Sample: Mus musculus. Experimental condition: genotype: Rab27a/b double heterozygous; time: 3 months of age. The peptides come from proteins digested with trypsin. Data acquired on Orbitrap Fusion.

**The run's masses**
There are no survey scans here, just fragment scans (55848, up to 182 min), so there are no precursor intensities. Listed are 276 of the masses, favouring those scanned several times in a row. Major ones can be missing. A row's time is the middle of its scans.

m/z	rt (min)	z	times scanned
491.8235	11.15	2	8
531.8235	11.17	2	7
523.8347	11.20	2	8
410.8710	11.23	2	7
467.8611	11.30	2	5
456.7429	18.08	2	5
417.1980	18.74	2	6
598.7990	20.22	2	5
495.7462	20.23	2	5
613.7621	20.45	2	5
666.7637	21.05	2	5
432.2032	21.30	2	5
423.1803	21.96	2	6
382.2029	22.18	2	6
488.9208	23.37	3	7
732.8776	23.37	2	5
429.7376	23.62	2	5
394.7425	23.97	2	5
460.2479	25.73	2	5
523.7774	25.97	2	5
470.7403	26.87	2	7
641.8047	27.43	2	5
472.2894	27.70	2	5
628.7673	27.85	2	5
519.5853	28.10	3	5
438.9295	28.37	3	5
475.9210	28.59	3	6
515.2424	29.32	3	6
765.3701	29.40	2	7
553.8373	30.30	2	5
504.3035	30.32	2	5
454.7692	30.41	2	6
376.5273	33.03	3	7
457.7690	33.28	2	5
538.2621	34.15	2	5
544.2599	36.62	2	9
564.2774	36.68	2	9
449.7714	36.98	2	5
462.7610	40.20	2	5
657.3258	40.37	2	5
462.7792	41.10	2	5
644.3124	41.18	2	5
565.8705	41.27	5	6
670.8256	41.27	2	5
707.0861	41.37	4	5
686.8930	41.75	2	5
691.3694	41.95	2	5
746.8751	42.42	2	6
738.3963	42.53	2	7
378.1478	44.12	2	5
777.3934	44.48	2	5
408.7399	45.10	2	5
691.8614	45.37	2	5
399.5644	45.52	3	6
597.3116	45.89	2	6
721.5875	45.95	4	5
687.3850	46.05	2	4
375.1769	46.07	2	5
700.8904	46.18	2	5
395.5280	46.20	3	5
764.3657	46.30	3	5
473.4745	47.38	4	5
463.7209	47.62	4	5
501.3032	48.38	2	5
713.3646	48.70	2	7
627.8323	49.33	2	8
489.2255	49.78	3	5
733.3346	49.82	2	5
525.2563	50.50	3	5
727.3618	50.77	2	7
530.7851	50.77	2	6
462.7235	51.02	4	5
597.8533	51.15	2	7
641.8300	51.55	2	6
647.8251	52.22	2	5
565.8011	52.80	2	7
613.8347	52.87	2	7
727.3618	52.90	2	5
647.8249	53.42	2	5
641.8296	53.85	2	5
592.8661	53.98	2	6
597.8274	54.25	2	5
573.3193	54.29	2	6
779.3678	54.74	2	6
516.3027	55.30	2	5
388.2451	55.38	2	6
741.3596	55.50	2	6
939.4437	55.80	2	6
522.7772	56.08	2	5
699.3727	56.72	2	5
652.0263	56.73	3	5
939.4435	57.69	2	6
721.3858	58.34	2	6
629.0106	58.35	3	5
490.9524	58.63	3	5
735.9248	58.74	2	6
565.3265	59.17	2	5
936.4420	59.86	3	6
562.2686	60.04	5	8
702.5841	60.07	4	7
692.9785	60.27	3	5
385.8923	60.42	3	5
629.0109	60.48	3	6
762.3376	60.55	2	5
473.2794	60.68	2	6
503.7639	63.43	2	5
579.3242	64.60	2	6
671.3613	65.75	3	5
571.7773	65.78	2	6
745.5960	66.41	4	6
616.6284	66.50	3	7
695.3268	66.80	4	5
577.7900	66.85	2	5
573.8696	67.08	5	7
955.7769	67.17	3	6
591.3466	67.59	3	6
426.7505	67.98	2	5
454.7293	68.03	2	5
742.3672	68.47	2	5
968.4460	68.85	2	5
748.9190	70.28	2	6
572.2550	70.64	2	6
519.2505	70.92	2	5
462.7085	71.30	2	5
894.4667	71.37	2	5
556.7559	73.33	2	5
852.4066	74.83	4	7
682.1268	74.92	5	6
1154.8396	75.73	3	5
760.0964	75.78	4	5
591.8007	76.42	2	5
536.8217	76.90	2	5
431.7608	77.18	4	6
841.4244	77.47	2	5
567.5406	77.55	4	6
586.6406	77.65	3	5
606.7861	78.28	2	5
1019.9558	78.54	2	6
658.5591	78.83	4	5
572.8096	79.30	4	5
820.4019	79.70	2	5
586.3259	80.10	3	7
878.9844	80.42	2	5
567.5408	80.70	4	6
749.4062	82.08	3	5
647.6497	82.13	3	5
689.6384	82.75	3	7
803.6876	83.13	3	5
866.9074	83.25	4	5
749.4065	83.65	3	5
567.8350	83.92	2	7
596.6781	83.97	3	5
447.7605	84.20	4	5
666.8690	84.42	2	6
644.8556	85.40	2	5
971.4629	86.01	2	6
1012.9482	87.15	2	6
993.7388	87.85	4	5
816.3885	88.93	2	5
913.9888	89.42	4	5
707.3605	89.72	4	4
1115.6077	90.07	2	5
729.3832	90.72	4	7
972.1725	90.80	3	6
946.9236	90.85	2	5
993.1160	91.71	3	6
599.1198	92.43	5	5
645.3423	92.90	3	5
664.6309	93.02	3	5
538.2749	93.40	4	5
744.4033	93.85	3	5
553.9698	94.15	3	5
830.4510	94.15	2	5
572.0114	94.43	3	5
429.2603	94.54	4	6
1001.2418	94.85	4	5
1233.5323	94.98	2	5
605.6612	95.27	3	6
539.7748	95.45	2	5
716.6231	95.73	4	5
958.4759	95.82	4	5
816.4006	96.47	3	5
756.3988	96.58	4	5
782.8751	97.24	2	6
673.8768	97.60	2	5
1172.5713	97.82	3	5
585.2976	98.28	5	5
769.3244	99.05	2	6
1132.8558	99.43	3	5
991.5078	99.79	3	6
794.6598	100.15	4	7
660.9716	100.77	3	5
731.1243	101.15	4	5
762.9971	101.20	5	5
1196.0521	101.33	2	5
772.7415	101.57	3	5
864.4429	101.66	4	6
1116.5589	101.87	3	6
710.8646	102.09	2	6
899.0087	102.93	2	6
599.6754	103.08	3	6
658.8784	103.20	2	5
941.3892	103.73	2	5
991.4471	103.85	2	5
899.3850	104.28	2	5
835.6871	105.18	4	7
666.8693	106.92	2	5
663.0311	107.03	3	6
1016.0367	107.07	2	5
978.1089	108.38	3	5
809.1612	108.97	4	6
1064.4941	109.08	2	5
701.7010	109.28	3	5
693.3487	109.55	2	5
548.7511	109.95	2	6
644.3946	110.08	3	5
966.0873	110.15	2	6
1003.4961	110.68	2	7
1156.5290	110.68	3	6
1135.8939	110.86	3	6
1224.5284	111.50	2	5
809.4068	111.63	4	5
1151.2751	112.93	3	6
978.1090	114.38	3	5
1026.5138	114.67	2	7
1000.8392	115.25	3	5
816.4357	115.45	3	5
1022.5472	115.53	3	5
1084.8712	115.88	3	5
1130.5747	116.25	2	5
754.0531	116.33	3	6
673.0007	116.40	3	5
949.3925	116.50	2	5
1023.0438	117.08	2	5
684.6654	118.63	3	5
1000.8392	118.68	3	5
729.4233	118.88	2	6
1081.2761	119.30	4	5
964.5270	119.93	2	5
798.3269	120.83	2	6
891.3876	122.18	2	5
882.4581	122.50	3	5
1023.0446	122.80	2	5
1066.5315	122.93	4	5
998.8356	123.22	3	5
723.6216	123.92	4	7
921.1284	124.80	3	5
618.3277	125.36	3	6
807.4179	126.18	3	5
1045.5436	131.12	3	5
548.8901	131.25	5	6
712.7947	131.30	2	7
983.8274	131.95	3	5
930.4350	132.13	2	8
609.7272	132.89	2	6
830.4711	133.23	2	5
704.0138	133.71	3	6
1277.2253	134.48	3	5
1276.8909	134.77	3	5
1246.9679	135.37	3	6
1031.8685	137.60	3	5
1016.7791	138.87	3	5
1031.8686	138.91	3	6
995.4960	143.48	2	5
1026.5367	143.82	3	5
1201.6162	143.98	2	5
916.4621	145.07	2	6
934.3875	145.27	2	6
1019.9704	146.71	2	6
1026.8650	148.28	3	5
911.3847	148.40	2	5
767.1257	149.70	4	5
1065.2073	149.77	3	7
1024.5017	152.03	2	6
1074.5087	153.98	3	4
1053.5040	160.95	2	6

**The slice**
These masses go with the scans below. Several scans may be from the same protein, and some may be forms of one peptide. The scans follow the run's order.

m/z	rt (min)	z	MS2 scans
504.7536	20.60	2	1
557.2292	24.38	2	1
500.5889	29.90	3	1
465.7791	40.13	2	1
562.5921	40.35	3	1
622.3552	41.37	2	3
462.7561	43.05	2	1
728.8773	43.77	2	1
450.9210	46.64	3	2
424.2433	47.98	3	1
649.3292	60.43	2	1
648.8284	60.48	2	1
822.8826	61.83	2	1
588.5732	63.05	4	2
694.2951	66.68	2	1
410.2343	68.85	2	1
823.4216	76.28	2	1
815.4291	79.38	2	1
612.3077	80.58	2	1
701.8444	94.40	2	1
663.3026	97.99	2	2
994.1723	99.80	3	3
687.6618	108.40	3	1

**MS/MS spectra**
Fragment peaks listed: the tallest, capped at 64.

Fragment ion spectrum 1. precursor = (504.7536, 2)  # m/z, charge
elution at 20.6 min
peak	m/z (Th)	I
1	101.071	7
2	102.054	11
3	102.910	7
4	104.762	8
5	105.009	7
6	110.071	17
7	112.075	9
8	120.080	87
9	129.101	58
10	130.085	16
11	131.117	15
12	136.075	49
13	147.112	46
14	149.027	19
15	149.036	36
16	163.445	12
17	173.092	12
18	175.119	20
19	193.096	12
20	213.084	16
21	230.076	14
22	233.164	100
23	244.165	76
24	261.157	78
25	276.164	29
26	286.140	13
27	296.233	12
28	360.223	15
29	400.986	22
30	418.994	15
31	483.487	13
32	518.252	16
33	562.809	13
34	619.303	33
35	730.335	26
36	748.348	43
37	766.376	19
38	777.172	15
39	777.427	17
Matched peaks:
- immonium E, 102.054
- immonium F, 120.080
- y1-H2O, 129.101
- y1-NH3, 130.085
- y1, 147.112
- a2, 233.164
- b2, 261.157
- y5, 518.252
- b6, 619.303
- b7-H2O, 730.335
- b7, 748.348
Best candidate: FLETGAENK
Probability: 0.99
Lower-ranked matches: none
From: Guanine nucleotide exchange factor DBS (Mcf2l, Q64096)

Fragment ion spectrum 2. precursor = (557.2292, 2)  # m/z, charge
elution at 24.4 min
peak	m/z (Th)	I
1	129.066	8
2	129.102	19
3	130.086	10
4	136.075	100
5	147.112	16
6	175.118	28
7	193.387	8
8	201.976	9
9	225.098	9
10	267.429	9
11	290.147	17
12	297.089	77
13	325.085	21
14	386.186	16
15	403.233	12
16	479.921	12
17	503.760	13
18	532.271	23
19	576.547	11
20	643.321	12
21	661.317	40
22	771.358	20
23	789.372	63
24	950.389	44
Matched peaks:
- immonium Y, 136.075
- y1, 175.118
- y2, 290.147
- a2, 297.089
- b2, 325.085
- y6-H2O^2, 386.186
- y3, 403.233
- y4, 532.271
- y5, 661.317
- y6-H2O, 771.358
- y6, 789.372
- y7, 950.389
Best candidate: YC[+58.0055]QEELDR
Probability: 0.90
Lower-ranked matches: none
From: Guanylate-binding protein 9 (Gbp9, Q8BTS3) (or a close relative)

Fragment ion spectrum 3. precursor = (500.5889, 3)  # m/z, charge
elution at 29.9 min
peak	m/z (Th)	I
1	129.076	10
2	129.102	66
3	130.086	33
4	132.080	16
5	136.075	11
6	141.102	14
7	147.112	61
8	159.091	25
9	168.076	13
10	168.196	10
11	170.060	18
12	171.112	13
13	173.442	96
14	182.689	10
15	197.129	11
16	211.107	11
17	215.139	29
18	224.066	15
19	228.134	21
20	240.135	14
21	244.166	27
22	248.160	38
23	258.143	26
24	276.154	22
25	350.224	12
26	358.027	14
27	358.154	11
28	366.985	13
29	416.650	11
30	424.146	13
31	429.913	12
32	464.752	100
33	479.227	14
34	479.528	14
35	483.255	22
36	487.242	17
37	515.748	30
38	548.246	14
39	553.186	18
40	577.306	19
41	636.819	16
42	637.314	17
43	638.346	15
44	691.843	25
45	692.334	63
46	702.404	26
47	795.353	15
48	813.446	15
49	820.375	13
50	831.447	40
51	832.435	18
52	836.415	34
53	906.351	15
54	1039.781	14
Matched peaks:
- y1-H2O, 129.102
- y1-NH3, 130.086
- y1, 147.112
- b2-NH3, 211.107
- b2, 228.134
- y2, 248.160
- y9^2, 487.242
- y10^2, 515.748
- y12^2, 636.819
- y13-H2O^2, 691.843
- y13-NH3^2, 692.334
- y8, 836.415
Best candidate: VQELGHGC[+58.0055]SALVTK
Probability: 0.90
Lower-ranked matches: none
From: Talin-1 (Tln1, P26039)

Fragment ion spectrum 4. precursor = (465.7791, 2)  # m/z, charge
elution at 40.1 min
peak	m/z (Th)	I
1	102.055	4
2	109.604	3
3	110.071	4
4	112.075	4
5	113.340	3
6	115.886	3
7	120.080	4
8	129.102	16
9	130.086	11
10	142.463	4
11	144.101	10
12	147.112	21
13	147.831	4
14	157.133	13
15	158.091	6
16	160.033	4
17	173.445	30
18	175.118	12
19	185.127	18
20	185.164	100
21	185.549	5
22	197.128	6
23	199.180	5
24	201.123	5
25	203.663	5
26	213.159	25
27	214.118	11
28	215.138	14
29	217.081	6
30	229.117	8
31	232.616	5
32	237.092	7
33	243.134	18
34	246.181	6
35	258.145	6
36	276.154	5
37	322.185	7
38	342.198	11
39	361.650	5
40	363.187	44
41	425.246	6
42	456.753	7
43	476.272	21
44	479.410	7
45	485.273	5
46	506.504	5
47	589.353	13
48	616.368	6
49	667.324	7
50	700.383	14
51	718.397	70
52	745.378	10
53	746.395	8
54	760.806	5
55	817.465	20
Matched peaks:
- immonium E, 102.055
- y1-H2O, 129.102
- y1-NH3, 130.086
- y1, 147.112
- a2, 185.164
- int(IS), 201.123
- b2, 213.159
- int(EI-CO), 215.138
- int(SE), 217.081
- int(VE), 229.117
- int(EI), 243.134
- y2-H2O, 258.145
- y2, 276.154
- b3, 342.198
- y3, 363.187
- y4, 476.272
- y5, 589.353
- y6-H2O, 700.383
- y6, 718.397
- y7, 817.465
Best candidate: LVEIISEK
Probability: 0.85
Lower-ranked matches: LVELISEK (0.15)
Leucine and isoleucine cannot be told apart here.
From: Guanylate-binding protein 9 (Gbp9, Q8BTS3)

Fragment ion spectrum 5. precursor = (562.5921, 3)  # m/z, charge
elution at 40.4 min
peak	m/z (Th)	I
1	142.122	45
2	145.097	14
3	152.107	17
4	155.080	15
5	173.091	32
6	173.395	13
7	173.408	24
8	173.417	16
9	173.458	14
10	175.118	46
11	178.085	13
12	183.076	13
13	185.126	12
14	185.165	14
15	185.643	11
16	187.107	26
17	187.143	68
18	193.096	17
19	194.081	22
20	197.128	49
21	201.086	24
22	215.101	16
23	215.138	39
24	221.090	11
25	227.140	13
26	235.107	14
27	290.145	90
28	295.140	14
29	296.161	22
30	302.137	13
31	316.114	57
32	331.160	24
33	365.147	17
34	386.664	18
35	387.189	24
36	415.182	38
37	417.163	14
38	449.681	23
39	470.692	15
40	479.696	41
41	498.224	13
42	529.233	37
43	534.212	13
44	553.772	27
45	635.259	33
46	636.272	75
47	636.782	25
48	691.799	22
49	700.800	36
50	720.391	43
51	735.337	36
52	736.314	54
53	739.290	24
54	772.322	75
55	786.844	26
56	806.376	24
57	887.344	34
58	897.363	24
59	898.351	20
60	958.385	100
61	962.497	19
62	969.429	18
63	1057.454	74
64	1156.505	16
Matched peaks:
- int(TA-CO), 145.097
- int(TA-H2O), 155.080
- int(TA), 173.091
- y1, 175.118
- int(AE-H2O), 183.076
- int(DV-CO), 187.107
- a2, 187.143
- b2-H2O, 197.128
- int(AE), 201.086
- int(DV), 215.101
- b2, 215.138
- y2, 290.145
- int(AED), 316.114
- y6^2, 386.664
- int(AEDV), 415.182
- int(TAED), 417.163
- y8-H2O^2, 470.692
- y8^2, 479.696
- y9^2, 529.233
- y4, 534.212
- y5, 635.259
- y11^2, 636.272
- y12-H2O^2, 691.799
- y12^2, 700.800
- y13^2, 736.314
- y6, 772.322
- y14^2, 786.844
- y7, 887.344
- y8, 958.385
- y9, 1057.454
- y10, 1156.505
Best candidate: LTAEDVVADHTEDDR
Probability: 0.99
Lower-ranked matches: none
From: Testis development-related protein (Tdrp, Q8C5P7)

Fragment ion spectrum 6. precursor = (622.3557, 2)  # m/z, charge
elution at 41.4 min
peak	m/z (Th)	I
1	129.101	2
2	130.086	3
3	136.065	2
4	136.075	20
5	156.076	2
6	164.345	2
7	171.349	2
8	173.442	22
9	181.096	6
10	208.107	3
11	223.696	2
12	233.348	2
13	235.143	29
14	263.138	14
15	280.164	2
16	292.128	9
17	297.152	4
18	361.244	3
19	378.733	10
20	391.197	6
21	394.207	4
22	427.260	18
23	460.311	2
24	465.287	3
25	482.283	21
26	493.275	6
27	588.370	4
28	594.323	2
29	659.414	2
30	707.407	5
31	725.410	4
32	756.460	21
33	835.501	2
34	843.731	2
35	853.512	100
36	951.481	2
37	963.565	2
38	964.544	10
Matched peaks:
- y1-H2O, 129.101
- y1-NH3, 130.086
- immonium Y, 136.075
- a2, 235.143
- b2, 263.138
- int(YQ), 292.128
- int(PAQ), 297.152
- y3, 361.244
- y7^2, 378.733
- b3, 391.197
- int(QPPA), 394.207
- y8^2, 427.260
- y4, 460.311
- y9-H2O^2, 482.283
- int(PPAQV), 493.275
- y5, 588.370
- int(PPAQVT), 594.323
- y7, 756.460
- y8-H2O, 835.501
- y8, 853.512
- y9-H2O, 963.565
- y9-NH3, 964.544
Best candidate: VYQPPAQVTLK
Probability: 0.99
Lower-ranked matches: none
From: Intercellular adhesion molecule 2 (Icam2, P35330)

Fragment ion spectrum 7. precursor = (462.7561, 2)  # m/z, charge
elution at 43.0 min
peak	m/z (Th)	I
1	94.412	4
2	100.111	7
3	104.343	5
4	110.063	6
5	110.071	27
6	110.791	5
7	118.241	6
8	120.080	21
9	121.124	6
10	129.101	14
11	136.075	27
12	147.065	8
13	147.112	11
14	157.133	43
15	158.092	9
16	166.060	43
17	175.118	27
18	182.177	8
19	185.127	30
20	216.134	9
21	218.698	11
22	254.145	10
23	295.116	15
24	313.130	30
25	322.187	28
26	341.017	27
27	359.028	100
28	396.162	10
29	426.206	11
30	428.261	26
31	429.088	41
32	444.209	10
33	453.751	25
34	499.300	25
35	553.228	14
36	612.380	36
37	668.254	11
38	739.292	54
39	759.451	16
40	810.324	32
Matched peaks:
- immonium H, 110.071
- immonium F, 120.080
- y1-NH3, 158.092
- b1, 166.060
- y1, 175.118
- b2-H2O, 295.116
- b2, 313.130
- b3, 426.206
- y4, 428.261
- parent-H2O^2, 453.751
- y5, 499.300
- y6, 612.380
- y7, 759.451
Best candidate: [Formyl]-HFLAPGVR
Probability: 0.90
Lower-ranked matches: none
From: Acyl-coenzyme A thioesterase 2, mitochondrial (Acot2, Q9QYR9) (or a close relative)

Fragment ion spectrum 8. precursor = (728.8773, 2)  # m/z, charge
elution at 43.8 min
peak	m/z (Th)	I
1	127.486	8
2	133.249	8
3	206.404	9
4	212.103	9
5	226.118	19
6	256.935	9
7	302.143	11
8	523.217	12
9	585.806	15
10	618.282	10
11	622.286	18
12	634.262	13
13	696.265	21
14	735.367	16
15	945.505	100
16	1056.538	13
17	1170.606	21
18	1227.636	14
Matched peaks:
- b3-H2O, 212.103
- int(PQ), 226.118
- y4, 523.217
- y10^2, 585.806
- y5, 622.286
- y6, 735.367
- y8, 945.505
- y9-NH3, 1056.538
- y10, 1170.606
- y11, 1227.636
Best candidate: ASAGPQPLLVQSC[+58.0055]K
Probability: 0.90
Lower-ranked matches: none
From: Talin-1 (Tln1, P26039)

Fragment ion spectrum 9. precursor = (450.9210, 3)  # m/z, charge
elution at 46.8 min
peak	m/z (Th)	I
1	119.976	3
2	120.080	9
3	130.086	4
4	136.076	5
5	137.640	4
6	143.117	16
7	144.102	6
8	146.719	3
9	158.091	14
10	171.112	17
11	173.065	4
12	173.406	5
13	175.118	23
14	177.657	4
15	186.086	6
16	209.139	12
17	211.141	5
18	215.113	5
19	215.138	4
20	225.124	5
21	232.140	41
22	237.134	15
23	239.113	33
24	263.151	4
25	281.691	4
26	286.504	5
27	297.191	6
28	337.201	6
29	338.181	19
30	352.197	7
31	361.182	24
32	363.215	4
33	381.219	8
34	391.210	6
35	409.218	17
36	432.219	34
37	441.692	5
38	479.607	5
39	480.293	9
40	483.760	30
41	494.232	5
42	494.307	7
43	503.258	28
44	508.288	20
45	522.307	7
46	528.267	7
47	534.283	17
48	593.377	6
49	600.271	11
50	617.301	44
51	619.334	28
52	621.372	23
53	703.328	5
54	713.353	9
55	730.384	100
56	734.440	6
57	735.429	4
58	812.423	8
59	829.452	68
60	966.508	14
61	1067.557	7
Matched peaks:
- a2, 143.117
- y1-NH3, 158.091
- b2, 171.112
- y1, 175.118
- int(NA), 186.086
- int(HV-CO), 209.139
- y2-NH3, 215.113
- int(IT), 215.138
- y2, 232.140
- int(HV), 237.134
- int(TH), 239.113
- int(THV), 338.181
- int(ITH), 352.197
- y3, 361.182
- int(GITH), 409.218
- y4, 432.219
- y9^2, 483.760
- a5, 494.307
- y5, 503.258
- b5, 522.307
- y10^2, 534.283
- a6, 593.377
- y6-NH3, 600.271
- y6, 617.301
- y12^2, 619.334
- b6, 621.372
- y7-NH3, 713.353
- y7, 730.384
- y8-NH3, 812.423
- y8, 829.452
- y9, 966.508
- y10, 1067.557
Best candidate: LGITHVLNAAEGR
Probability: 0.99
Lower-ranked matches: none
From: Dual specificity protein phosphatase 3 (Dusp3, Q9D7X3)

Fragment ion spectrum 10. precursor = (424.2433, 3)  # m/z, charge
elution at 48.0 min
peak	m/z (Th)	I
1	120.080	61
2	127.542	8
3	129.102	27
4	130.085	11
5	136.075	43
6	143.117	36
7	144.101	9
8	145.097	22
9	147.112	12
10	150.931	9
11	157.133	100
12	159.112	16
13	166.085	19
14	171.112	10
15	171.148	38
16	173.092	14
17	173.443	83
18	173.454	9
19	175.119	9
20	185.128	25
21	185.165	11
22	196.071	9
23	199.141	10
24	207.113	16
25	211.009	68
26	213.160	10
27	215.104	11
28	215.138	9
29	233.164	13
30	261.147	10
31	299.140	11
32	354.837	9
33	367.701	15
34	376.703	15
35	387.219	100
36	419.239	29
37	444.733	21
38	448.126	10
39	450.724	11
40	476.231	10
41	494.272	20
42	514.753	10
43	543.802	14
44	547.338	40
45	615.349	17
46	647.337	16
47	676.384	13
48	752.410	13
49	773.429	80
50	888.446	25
Matched peaks:
- immonium F, 120.080
- a2, 157.133
- y1, 175.119
- b2, 185.128
- int(LV-CO), 185.165
- int(LV), 213.160
- int(VD), 215.104
- y6^2, 387.219
- y3, 419.239
- y7^2, 444.733
- y8^2, 494.272
- y9^2, 543.802
- y4, 547.338
- y5, 676.384
- y6, 773.429
- y7, 888.446
Best candidate: ALVVDPEKPFR
Probability: 0.99
Lower-ranked matches: none
From: EH domain-containing protein 2 (Ehd2, Q8BH64)

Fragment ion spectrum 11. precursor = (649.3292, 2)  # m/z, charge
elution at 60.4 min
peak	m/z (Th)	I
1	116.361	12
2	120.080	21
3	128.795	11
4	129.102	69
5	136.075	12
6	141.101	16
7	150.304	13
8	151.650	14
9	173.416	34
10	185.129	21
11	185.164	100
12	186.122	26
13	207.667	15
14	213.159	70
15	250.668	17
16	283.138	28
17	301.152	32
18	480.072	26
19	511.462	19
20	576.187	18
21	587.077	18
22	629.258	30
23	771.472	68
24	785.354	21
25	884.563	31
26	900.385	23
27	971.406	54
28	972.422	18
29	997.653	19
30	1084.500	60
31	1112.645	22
Matched peaks:
- y1-H2O, 129.102
- immonium Y, 136.075
- a2, 185.164
- b2, 213.159
- y5, 629.258
- y7, 785.354
- y8, 900.385
- y9, 971.406
- y10, 1084.500
Best candidate: LVLADGVSYAC[+58.0055]K with an M+1 precursor
Probability: 0.90
Lower-ranked matches: none
From: Probable aminopeptidase NPEPL1 (Npepl1, Q6NSR8)

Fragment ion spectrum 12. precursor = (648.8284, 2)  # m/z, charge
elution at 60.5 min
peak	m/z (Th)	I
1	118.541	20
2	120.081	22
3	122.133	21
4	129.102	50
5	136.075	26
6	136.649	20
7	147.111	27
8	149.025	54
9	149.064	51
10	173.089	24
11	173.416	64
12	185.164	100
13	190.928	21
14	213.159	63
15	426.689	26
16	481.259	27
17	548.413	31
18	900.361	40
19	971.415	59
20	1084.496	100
Matched peaks:
- y1-H2O, 129.102
- immonium Y, 136.075
- y1, 147.111
- a2, 185.164
- b2, 213.159
- y8, 900.361
- y9, 971.415
- y10, 1084.496
Best candidate: LVLADGVSYAC[+58.0055]K
Probability: 0.90
Lower-ranked matches: none
From: Probable aminopeptidase NPEPL1 (Npepl1, Q6NSR8)

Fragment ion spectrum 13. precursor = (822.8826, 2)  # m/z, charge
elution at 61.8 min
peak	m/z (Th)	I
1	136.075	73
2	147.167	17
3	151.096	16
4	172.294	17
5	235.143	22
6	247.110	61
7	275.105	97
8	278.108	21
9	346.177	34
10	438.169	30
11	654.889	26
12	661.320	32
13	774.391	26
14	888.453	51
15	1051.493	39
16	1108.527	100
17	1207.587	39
Matched peaks:
- immonium Y, 136.075
- a2, 247.110
- b2, 275.105
- b3, 438.169
- y5, 661.320
- y6, 774.391
- y7, 888.453
- y8, 1051.493
- y9, 1108.527
- y10, 1207.587
Best candidate: LC[+58.0055]YVGYNIEQEQK
Probability: 0.90
Lower-ranked matches: none
From: Actin-related protein 2 (Actr2, P61161)

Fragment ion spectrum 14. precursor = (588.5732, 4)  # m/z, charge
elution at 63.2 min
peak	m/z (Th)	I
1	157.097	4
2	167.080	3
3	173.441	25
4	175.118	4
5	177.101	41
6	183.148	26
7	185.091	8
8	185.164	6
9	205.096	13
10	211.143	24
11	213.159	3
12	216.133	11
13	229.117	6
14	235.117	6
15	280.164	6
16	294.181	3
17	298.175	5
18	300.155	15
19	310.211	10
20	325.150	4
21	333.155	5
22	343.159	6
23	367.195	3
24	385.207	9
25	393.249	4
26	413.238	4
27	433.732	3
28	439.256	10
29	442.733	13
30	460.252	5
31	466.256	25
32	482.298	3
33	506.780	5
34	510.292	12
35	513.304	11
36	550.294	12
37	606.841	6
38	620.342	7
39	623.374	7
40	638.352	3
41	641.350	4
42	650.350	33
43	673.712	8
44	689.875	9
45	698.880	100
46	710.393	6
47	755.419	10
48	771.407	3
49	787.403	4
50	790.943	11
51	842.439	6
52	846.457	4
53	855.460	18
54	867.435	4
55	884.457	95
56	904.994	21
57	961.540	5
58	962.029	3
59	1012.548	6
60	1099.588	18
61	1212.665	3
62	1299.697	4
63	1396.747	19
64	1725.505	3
Matched peaks:
- int(PS-CO), 157.097
- int(PS-H2O), 167.080
- y1, 175.118
- a2, 177.101
- int(PL-CO), 183.148
- int(PS), 185.091
- int(LV-CO), 185.164
- b2, 205.096
- int(PL), 211.143
- int(LV), 213.159
- int(SK), 216.133
- int(VE), 229.117
- int(PH), 235.117
- int(LPS-H2O), 280.164
- int(LPS), 298.175
- int(VEA), 300.155
- int(PLV), 310.211
- b3, 333.155
- y10^3, 367.195
- y7-H2O^2, 385.207
- int(LVEA), 413.238
- y8-H2O^2, 433.732
- int(PLVE), 439.256
- y8^2, 442.733
- y13^3, 466.256
- y9^2, 506.780
- int(PLVEA), 510.292
- int(PSISK), 513.304
- y10^2, 550.294
- y11^2, 606.841
- int(PLVEAL), 623.374
- y18^3, 641.350
- y6, 650.350
- y19^3, 673.712
- y13-H2O^2, 689.875
- y13^2, 698.880
- y14^2, 755.419
- b7, 771.407
- y7, 787.403
- y15^2, 790.943
- b8, 842.439
- y16-H2O^2, 846.457
- y16^2, 855.460
- y8-NH3, 867.435
- y8, 884.457
- y17^2, 904.994
- y18^2, 961.540
- y9, 1012.548
- y10, 1099.588
- y11, 1212.665
- y12, 1299.697
- y13, 1396.747
Best candidate: GFQPLVEALPSISKPHSTSTVR
Probability: 0.99
Lower-ranked matches: none
From: Carbonic anhydrase 4 (Ca4, Q64444)

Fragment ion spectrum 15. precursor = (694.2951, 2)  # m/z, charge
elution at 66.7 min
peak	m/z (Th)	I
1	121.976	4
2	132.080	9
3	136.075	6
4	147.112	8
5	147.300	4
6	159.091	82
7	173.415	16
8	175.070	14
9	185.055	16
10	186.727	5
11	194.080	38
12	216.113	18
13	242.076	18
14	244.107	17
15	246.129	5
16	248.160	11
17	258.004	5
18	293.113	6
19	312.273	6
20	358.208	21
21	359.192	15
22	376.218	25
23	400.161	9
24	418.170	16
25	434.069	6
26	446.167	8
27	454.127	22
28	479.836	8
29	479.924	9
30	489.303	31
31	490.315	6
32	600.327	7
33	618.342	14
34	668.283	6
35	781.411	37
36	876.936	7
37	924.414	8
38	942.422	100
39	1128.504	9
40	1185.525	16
Matched peaks:
- immonium Y, 136.075
- y1, 147.112
- immonium W, 159.091
- a2, 175.070
- b2-H2O, 185.055
- int(GW-CO), 216.113
- b3-H2O, 242.076
- int(GW), 244.107
- y2, 248.160
- int(YE), 293.113
- y3-H2O, 358.208
- y3-NH3, 359.192
- y3, 376.218
- a4, 418.170
- b4, 446.167
- int(C[+58.0055]YE), 454.127
- y4, 489.303
- y5, 618.342
- y6, 781.411
- y7-H2O, 924.414
- y7, 942.422
- y8, 1128.504
- y9, 1185.525
Best candidate: DSGWC[+58.0055]YEIQTK
Probability: 0.90
Lower-ranked matches: none
From: Carbonic anhydrase 4 (Ca4, Q64444)

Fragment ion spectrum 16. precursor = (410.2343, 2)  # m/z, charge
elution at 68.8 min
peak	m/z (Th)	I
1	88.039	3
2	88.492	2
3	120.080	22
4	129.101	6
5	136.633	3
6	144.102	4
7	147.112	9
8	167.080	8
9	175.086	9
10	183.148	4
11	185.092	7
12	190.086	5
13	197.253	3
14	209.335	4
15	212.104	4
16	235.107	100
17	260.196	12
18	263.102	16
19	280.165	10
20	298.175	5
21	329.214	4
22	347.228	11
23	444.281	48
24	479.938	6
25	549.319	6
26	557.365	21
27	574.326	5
Matched peaks:
- a1, 88.039
- immonium F, 120.080
- y1-H2O, 129.101
- y1, 147.112
- int(PS-H2O), 167.080
- int(PS), 185.092
- a2, 235.107
- y2, 260.196
- b2, 263.102
- int(LPS-H2O), 280.165
- int(LPS), 298.175
- y3-H2O, 329.214
- y3, 347.228
- y4, 444.281
- y5, 557.365
Best candidate: DFLPSLK
Probability: 0.98
Lower-ranked matches: none
From: Solute carrier organic anion transporter family member 1C1 (Slco1c1, Q9ERB5)

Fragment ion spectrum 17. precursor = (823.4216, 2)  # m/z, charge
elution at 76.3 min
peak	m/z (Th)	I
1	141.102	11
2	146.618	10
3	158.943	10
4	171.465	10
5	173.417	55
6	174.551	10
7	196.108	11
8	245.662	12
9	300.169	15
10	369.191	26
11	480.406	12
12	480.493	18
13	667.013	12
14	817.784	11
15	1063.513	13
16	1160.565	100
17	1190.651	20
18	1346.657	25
Matched peaks:
- b2, 300.169
- b3-H2O, 369.191
- y9, 1063.513
- y10, 1160.565
- y12, 1346.657
Best candidate: IWSVPNTSC[+58.0055]VQVVR
Probability: 0.60
Lower-ranked matches: none
From: Pre-mRNA-processing factor 19 (Prpf19, Q99KP6), if the peptide is right

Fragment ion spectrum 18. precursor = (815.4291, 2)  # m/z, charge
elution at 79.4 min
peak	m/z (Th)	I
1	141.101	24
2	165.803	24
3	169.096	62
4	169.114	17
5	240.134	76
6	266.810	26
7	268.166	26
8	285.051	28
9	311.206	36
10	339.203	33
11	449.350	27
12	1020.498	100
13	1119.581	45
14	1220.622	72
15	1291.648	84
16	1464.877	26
Matched peaks:
- a2, 141.101
- b2, 169.096
- b3, 240.134
- int(PAV), 268.166
- a4, 311.206
- b4, 339.203
- y9, 1020.498
- y10, 1119.581
- y11, 1220.622
- y12, 1291.648
Best candidate: APAVATVGSIC[+58.0055]DLNLK
Probability: 0.90
Lower-ranked matches: none
From: Filamin-B (Flnb, Q80X90)

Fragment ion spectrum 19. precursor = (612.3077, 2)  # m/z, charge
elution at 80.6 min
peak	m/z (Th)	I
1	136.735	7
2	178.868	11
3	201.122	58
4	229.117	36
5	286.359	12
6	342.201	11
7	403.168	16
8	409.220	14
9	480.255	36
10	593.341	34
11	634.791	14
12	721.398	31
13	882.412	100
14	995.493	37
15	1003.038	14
Matched peaks:
- a2, 201.122
- b2, 229.117
- b3, 342.201
- y3, 409.220
- y4, 480.255
- y5, 593.341
- y6, 721.398
- y7, 882.412
- y8, 995.493
Best candidate: DIIC[+58.0055]QIAYAR
Probability: 0.90
Lower-ranked matches: none
From: Large ribosomal subunit protein uL18 (Rpl5, P47962)

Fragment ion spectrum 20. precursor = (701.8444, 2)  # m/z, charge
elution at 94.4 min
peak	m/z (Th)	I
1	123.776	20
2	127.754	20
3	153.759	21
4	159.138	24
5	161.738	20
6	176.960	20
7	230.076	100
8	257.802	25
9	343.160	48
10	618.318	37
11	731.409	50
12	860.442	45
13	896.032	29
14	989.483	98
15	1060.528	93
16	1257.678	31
Matched peaks:
- b2, 230.076
- b3, 343.160
- y6, 618.318
- y7, 731.409
- y8, 860.442
- y9, 989.483
- y10, 1060.528
Best candidate: DNLAEELESVAGR
Probability: 0.99
Lower-ranked matches: none
From: Nestin (Nes, Q6P5H2)

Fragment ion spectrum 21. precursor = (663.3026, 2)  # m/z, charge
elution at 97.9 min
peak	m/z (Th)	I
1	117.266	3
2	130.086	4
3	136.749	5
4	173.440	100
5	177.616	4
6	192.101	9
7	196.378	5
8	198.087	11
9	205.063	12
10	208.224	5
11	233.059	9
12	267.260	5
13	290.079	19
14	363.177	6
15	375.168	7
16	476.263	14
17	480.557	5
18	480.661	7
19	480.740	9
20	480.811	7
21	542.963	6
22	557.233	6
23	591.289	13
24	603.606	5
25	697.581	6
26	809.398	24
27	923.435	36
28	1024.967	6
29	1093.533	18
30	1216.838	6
Matched peaks:
- a2, 205.063
- b2, 233.059
- b3, 290.079
- y3, 363.177
- y4, 476.263
- y5, 591.289
- y7, 809.398
- y8, 923.435
- y10, 1093.533
Best candidate: AC[+58.0055]GLNFADLMGR
Probability: 0.90
Lower-ranked matches: none
From: Synaptic vesicle membrane protein VAT-1 homolog (Vat1, Q62465)

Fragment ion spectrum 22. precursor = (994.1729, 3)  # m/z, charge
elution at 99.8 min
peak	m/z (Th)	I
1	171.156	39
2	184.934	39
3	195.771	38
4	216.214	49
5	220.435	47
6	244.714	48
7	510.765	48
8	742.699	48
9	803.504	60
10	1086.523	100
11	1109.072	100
Matched peaks: no assignments
Best candidate: not identified

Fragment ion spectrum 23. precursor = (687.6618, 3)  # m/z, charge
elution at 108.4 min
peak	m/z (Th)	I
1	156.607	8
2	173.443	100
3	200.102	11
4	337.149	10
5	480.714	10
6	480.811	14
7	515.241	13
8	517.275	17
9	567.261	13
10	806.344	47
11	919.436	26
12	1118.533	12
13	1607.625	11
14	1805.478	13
Matched peaks:
- y8-H2O^2, 515.241
- y4, 517.275
- y6, 806.344
- y7, 919.436
- y9, 1118.533
Best candidate: EIGPNDGFLAQLC[+58.0055]QLNDR
Probability: 0.60
Lower-ranked matches: none
From: Dual specificity protein phosphatase 3 (Dusp3, Q9D7X3), if the peptide is right

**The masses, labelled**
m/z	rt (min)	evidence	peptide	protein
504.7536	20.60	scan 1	FLETGAENK	Mcf2l
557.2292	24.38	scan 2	YC[+58.0055]QEELDR	Gbp9 (or a close relative)
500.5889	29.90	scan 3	VQELGHGC[+58.0055]SALVTK	Tln1
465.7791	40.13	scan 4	LVEIISEK	Gbp9
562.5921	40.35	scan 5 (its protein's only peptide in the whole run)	LTAEDVVADHTEDDR	Tdrp (rests on one peptide)
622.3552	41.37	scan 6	VYQPPAQVTLK	Icam2
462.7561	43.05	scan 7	[Formyl]-HFLAPGVR	Acot2 (or a close relative)
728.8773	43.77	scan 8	ASAGPQPLLVQSC[+58.0055]K	Tln1
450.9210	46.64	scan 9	LGITHVLNAAEGR	Dusp3
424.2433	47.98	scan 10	ALVVDPEKPFR	Ehd2
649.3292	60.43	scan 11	LVLADGVSYAC[+58.0055]K with an M+1 precursor	Npepl1
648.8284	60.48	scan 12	LVLADGVSYAC[+58.0055]K	Npepl1
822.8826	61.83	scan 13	LC[+58.0055]YVGYNIEQEQK	Actr2
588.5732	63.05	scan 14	GFQPLVEALPSISKPHSTSTVR	Ca4
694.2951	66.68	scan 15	DSGWC[+58.0055]YEIQTK	Ca4
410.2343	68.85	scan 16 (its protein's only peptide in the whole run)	DFLPSLK	Slco1c1 (rests on one peptide)
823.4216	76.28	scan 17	IWSVPNTSC[+58.0055]VQVVR (uncertain)	Prpf19, if the peptide is right
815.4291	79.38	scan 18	APAVATVGSIC[+58.0055]DLNLK	Flnb
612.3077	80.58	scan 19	DIIC[+58.0055]QIAYAR	Rpl5
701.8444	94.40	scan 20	DNLAEELESVAGR	Nes
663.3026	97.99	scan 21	AC[+58.0055]GLNFADLMGR	Vat1
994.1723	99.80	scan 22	not assigned	-
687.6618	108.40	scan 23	EIGPNDGFLAQLC[+58.0055]QLNDR (uncertain)	Dusp3, if the peptide is right

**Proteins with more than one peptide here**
- Scans 2 and 4: 2 peptides of Guanylate-binding protein 9 (Gbp9, Q8BTS3). These scans cover residues 381-388 and 403-410 of its 619 residues. 1 of the peptides could also come from a close relative.
- Scans 3 and 8: 2 peptides of Talin-1 (Tln1, P26039). These scans cover residues 944-957 and 1920-1933 of its 2541 residues.
- Scans 14 and 15: 2 peptides of Carbonic anhydrase 4 (Ca4, Q64444). These scans cover residues 19-29 and 172-193 of its 305 residues.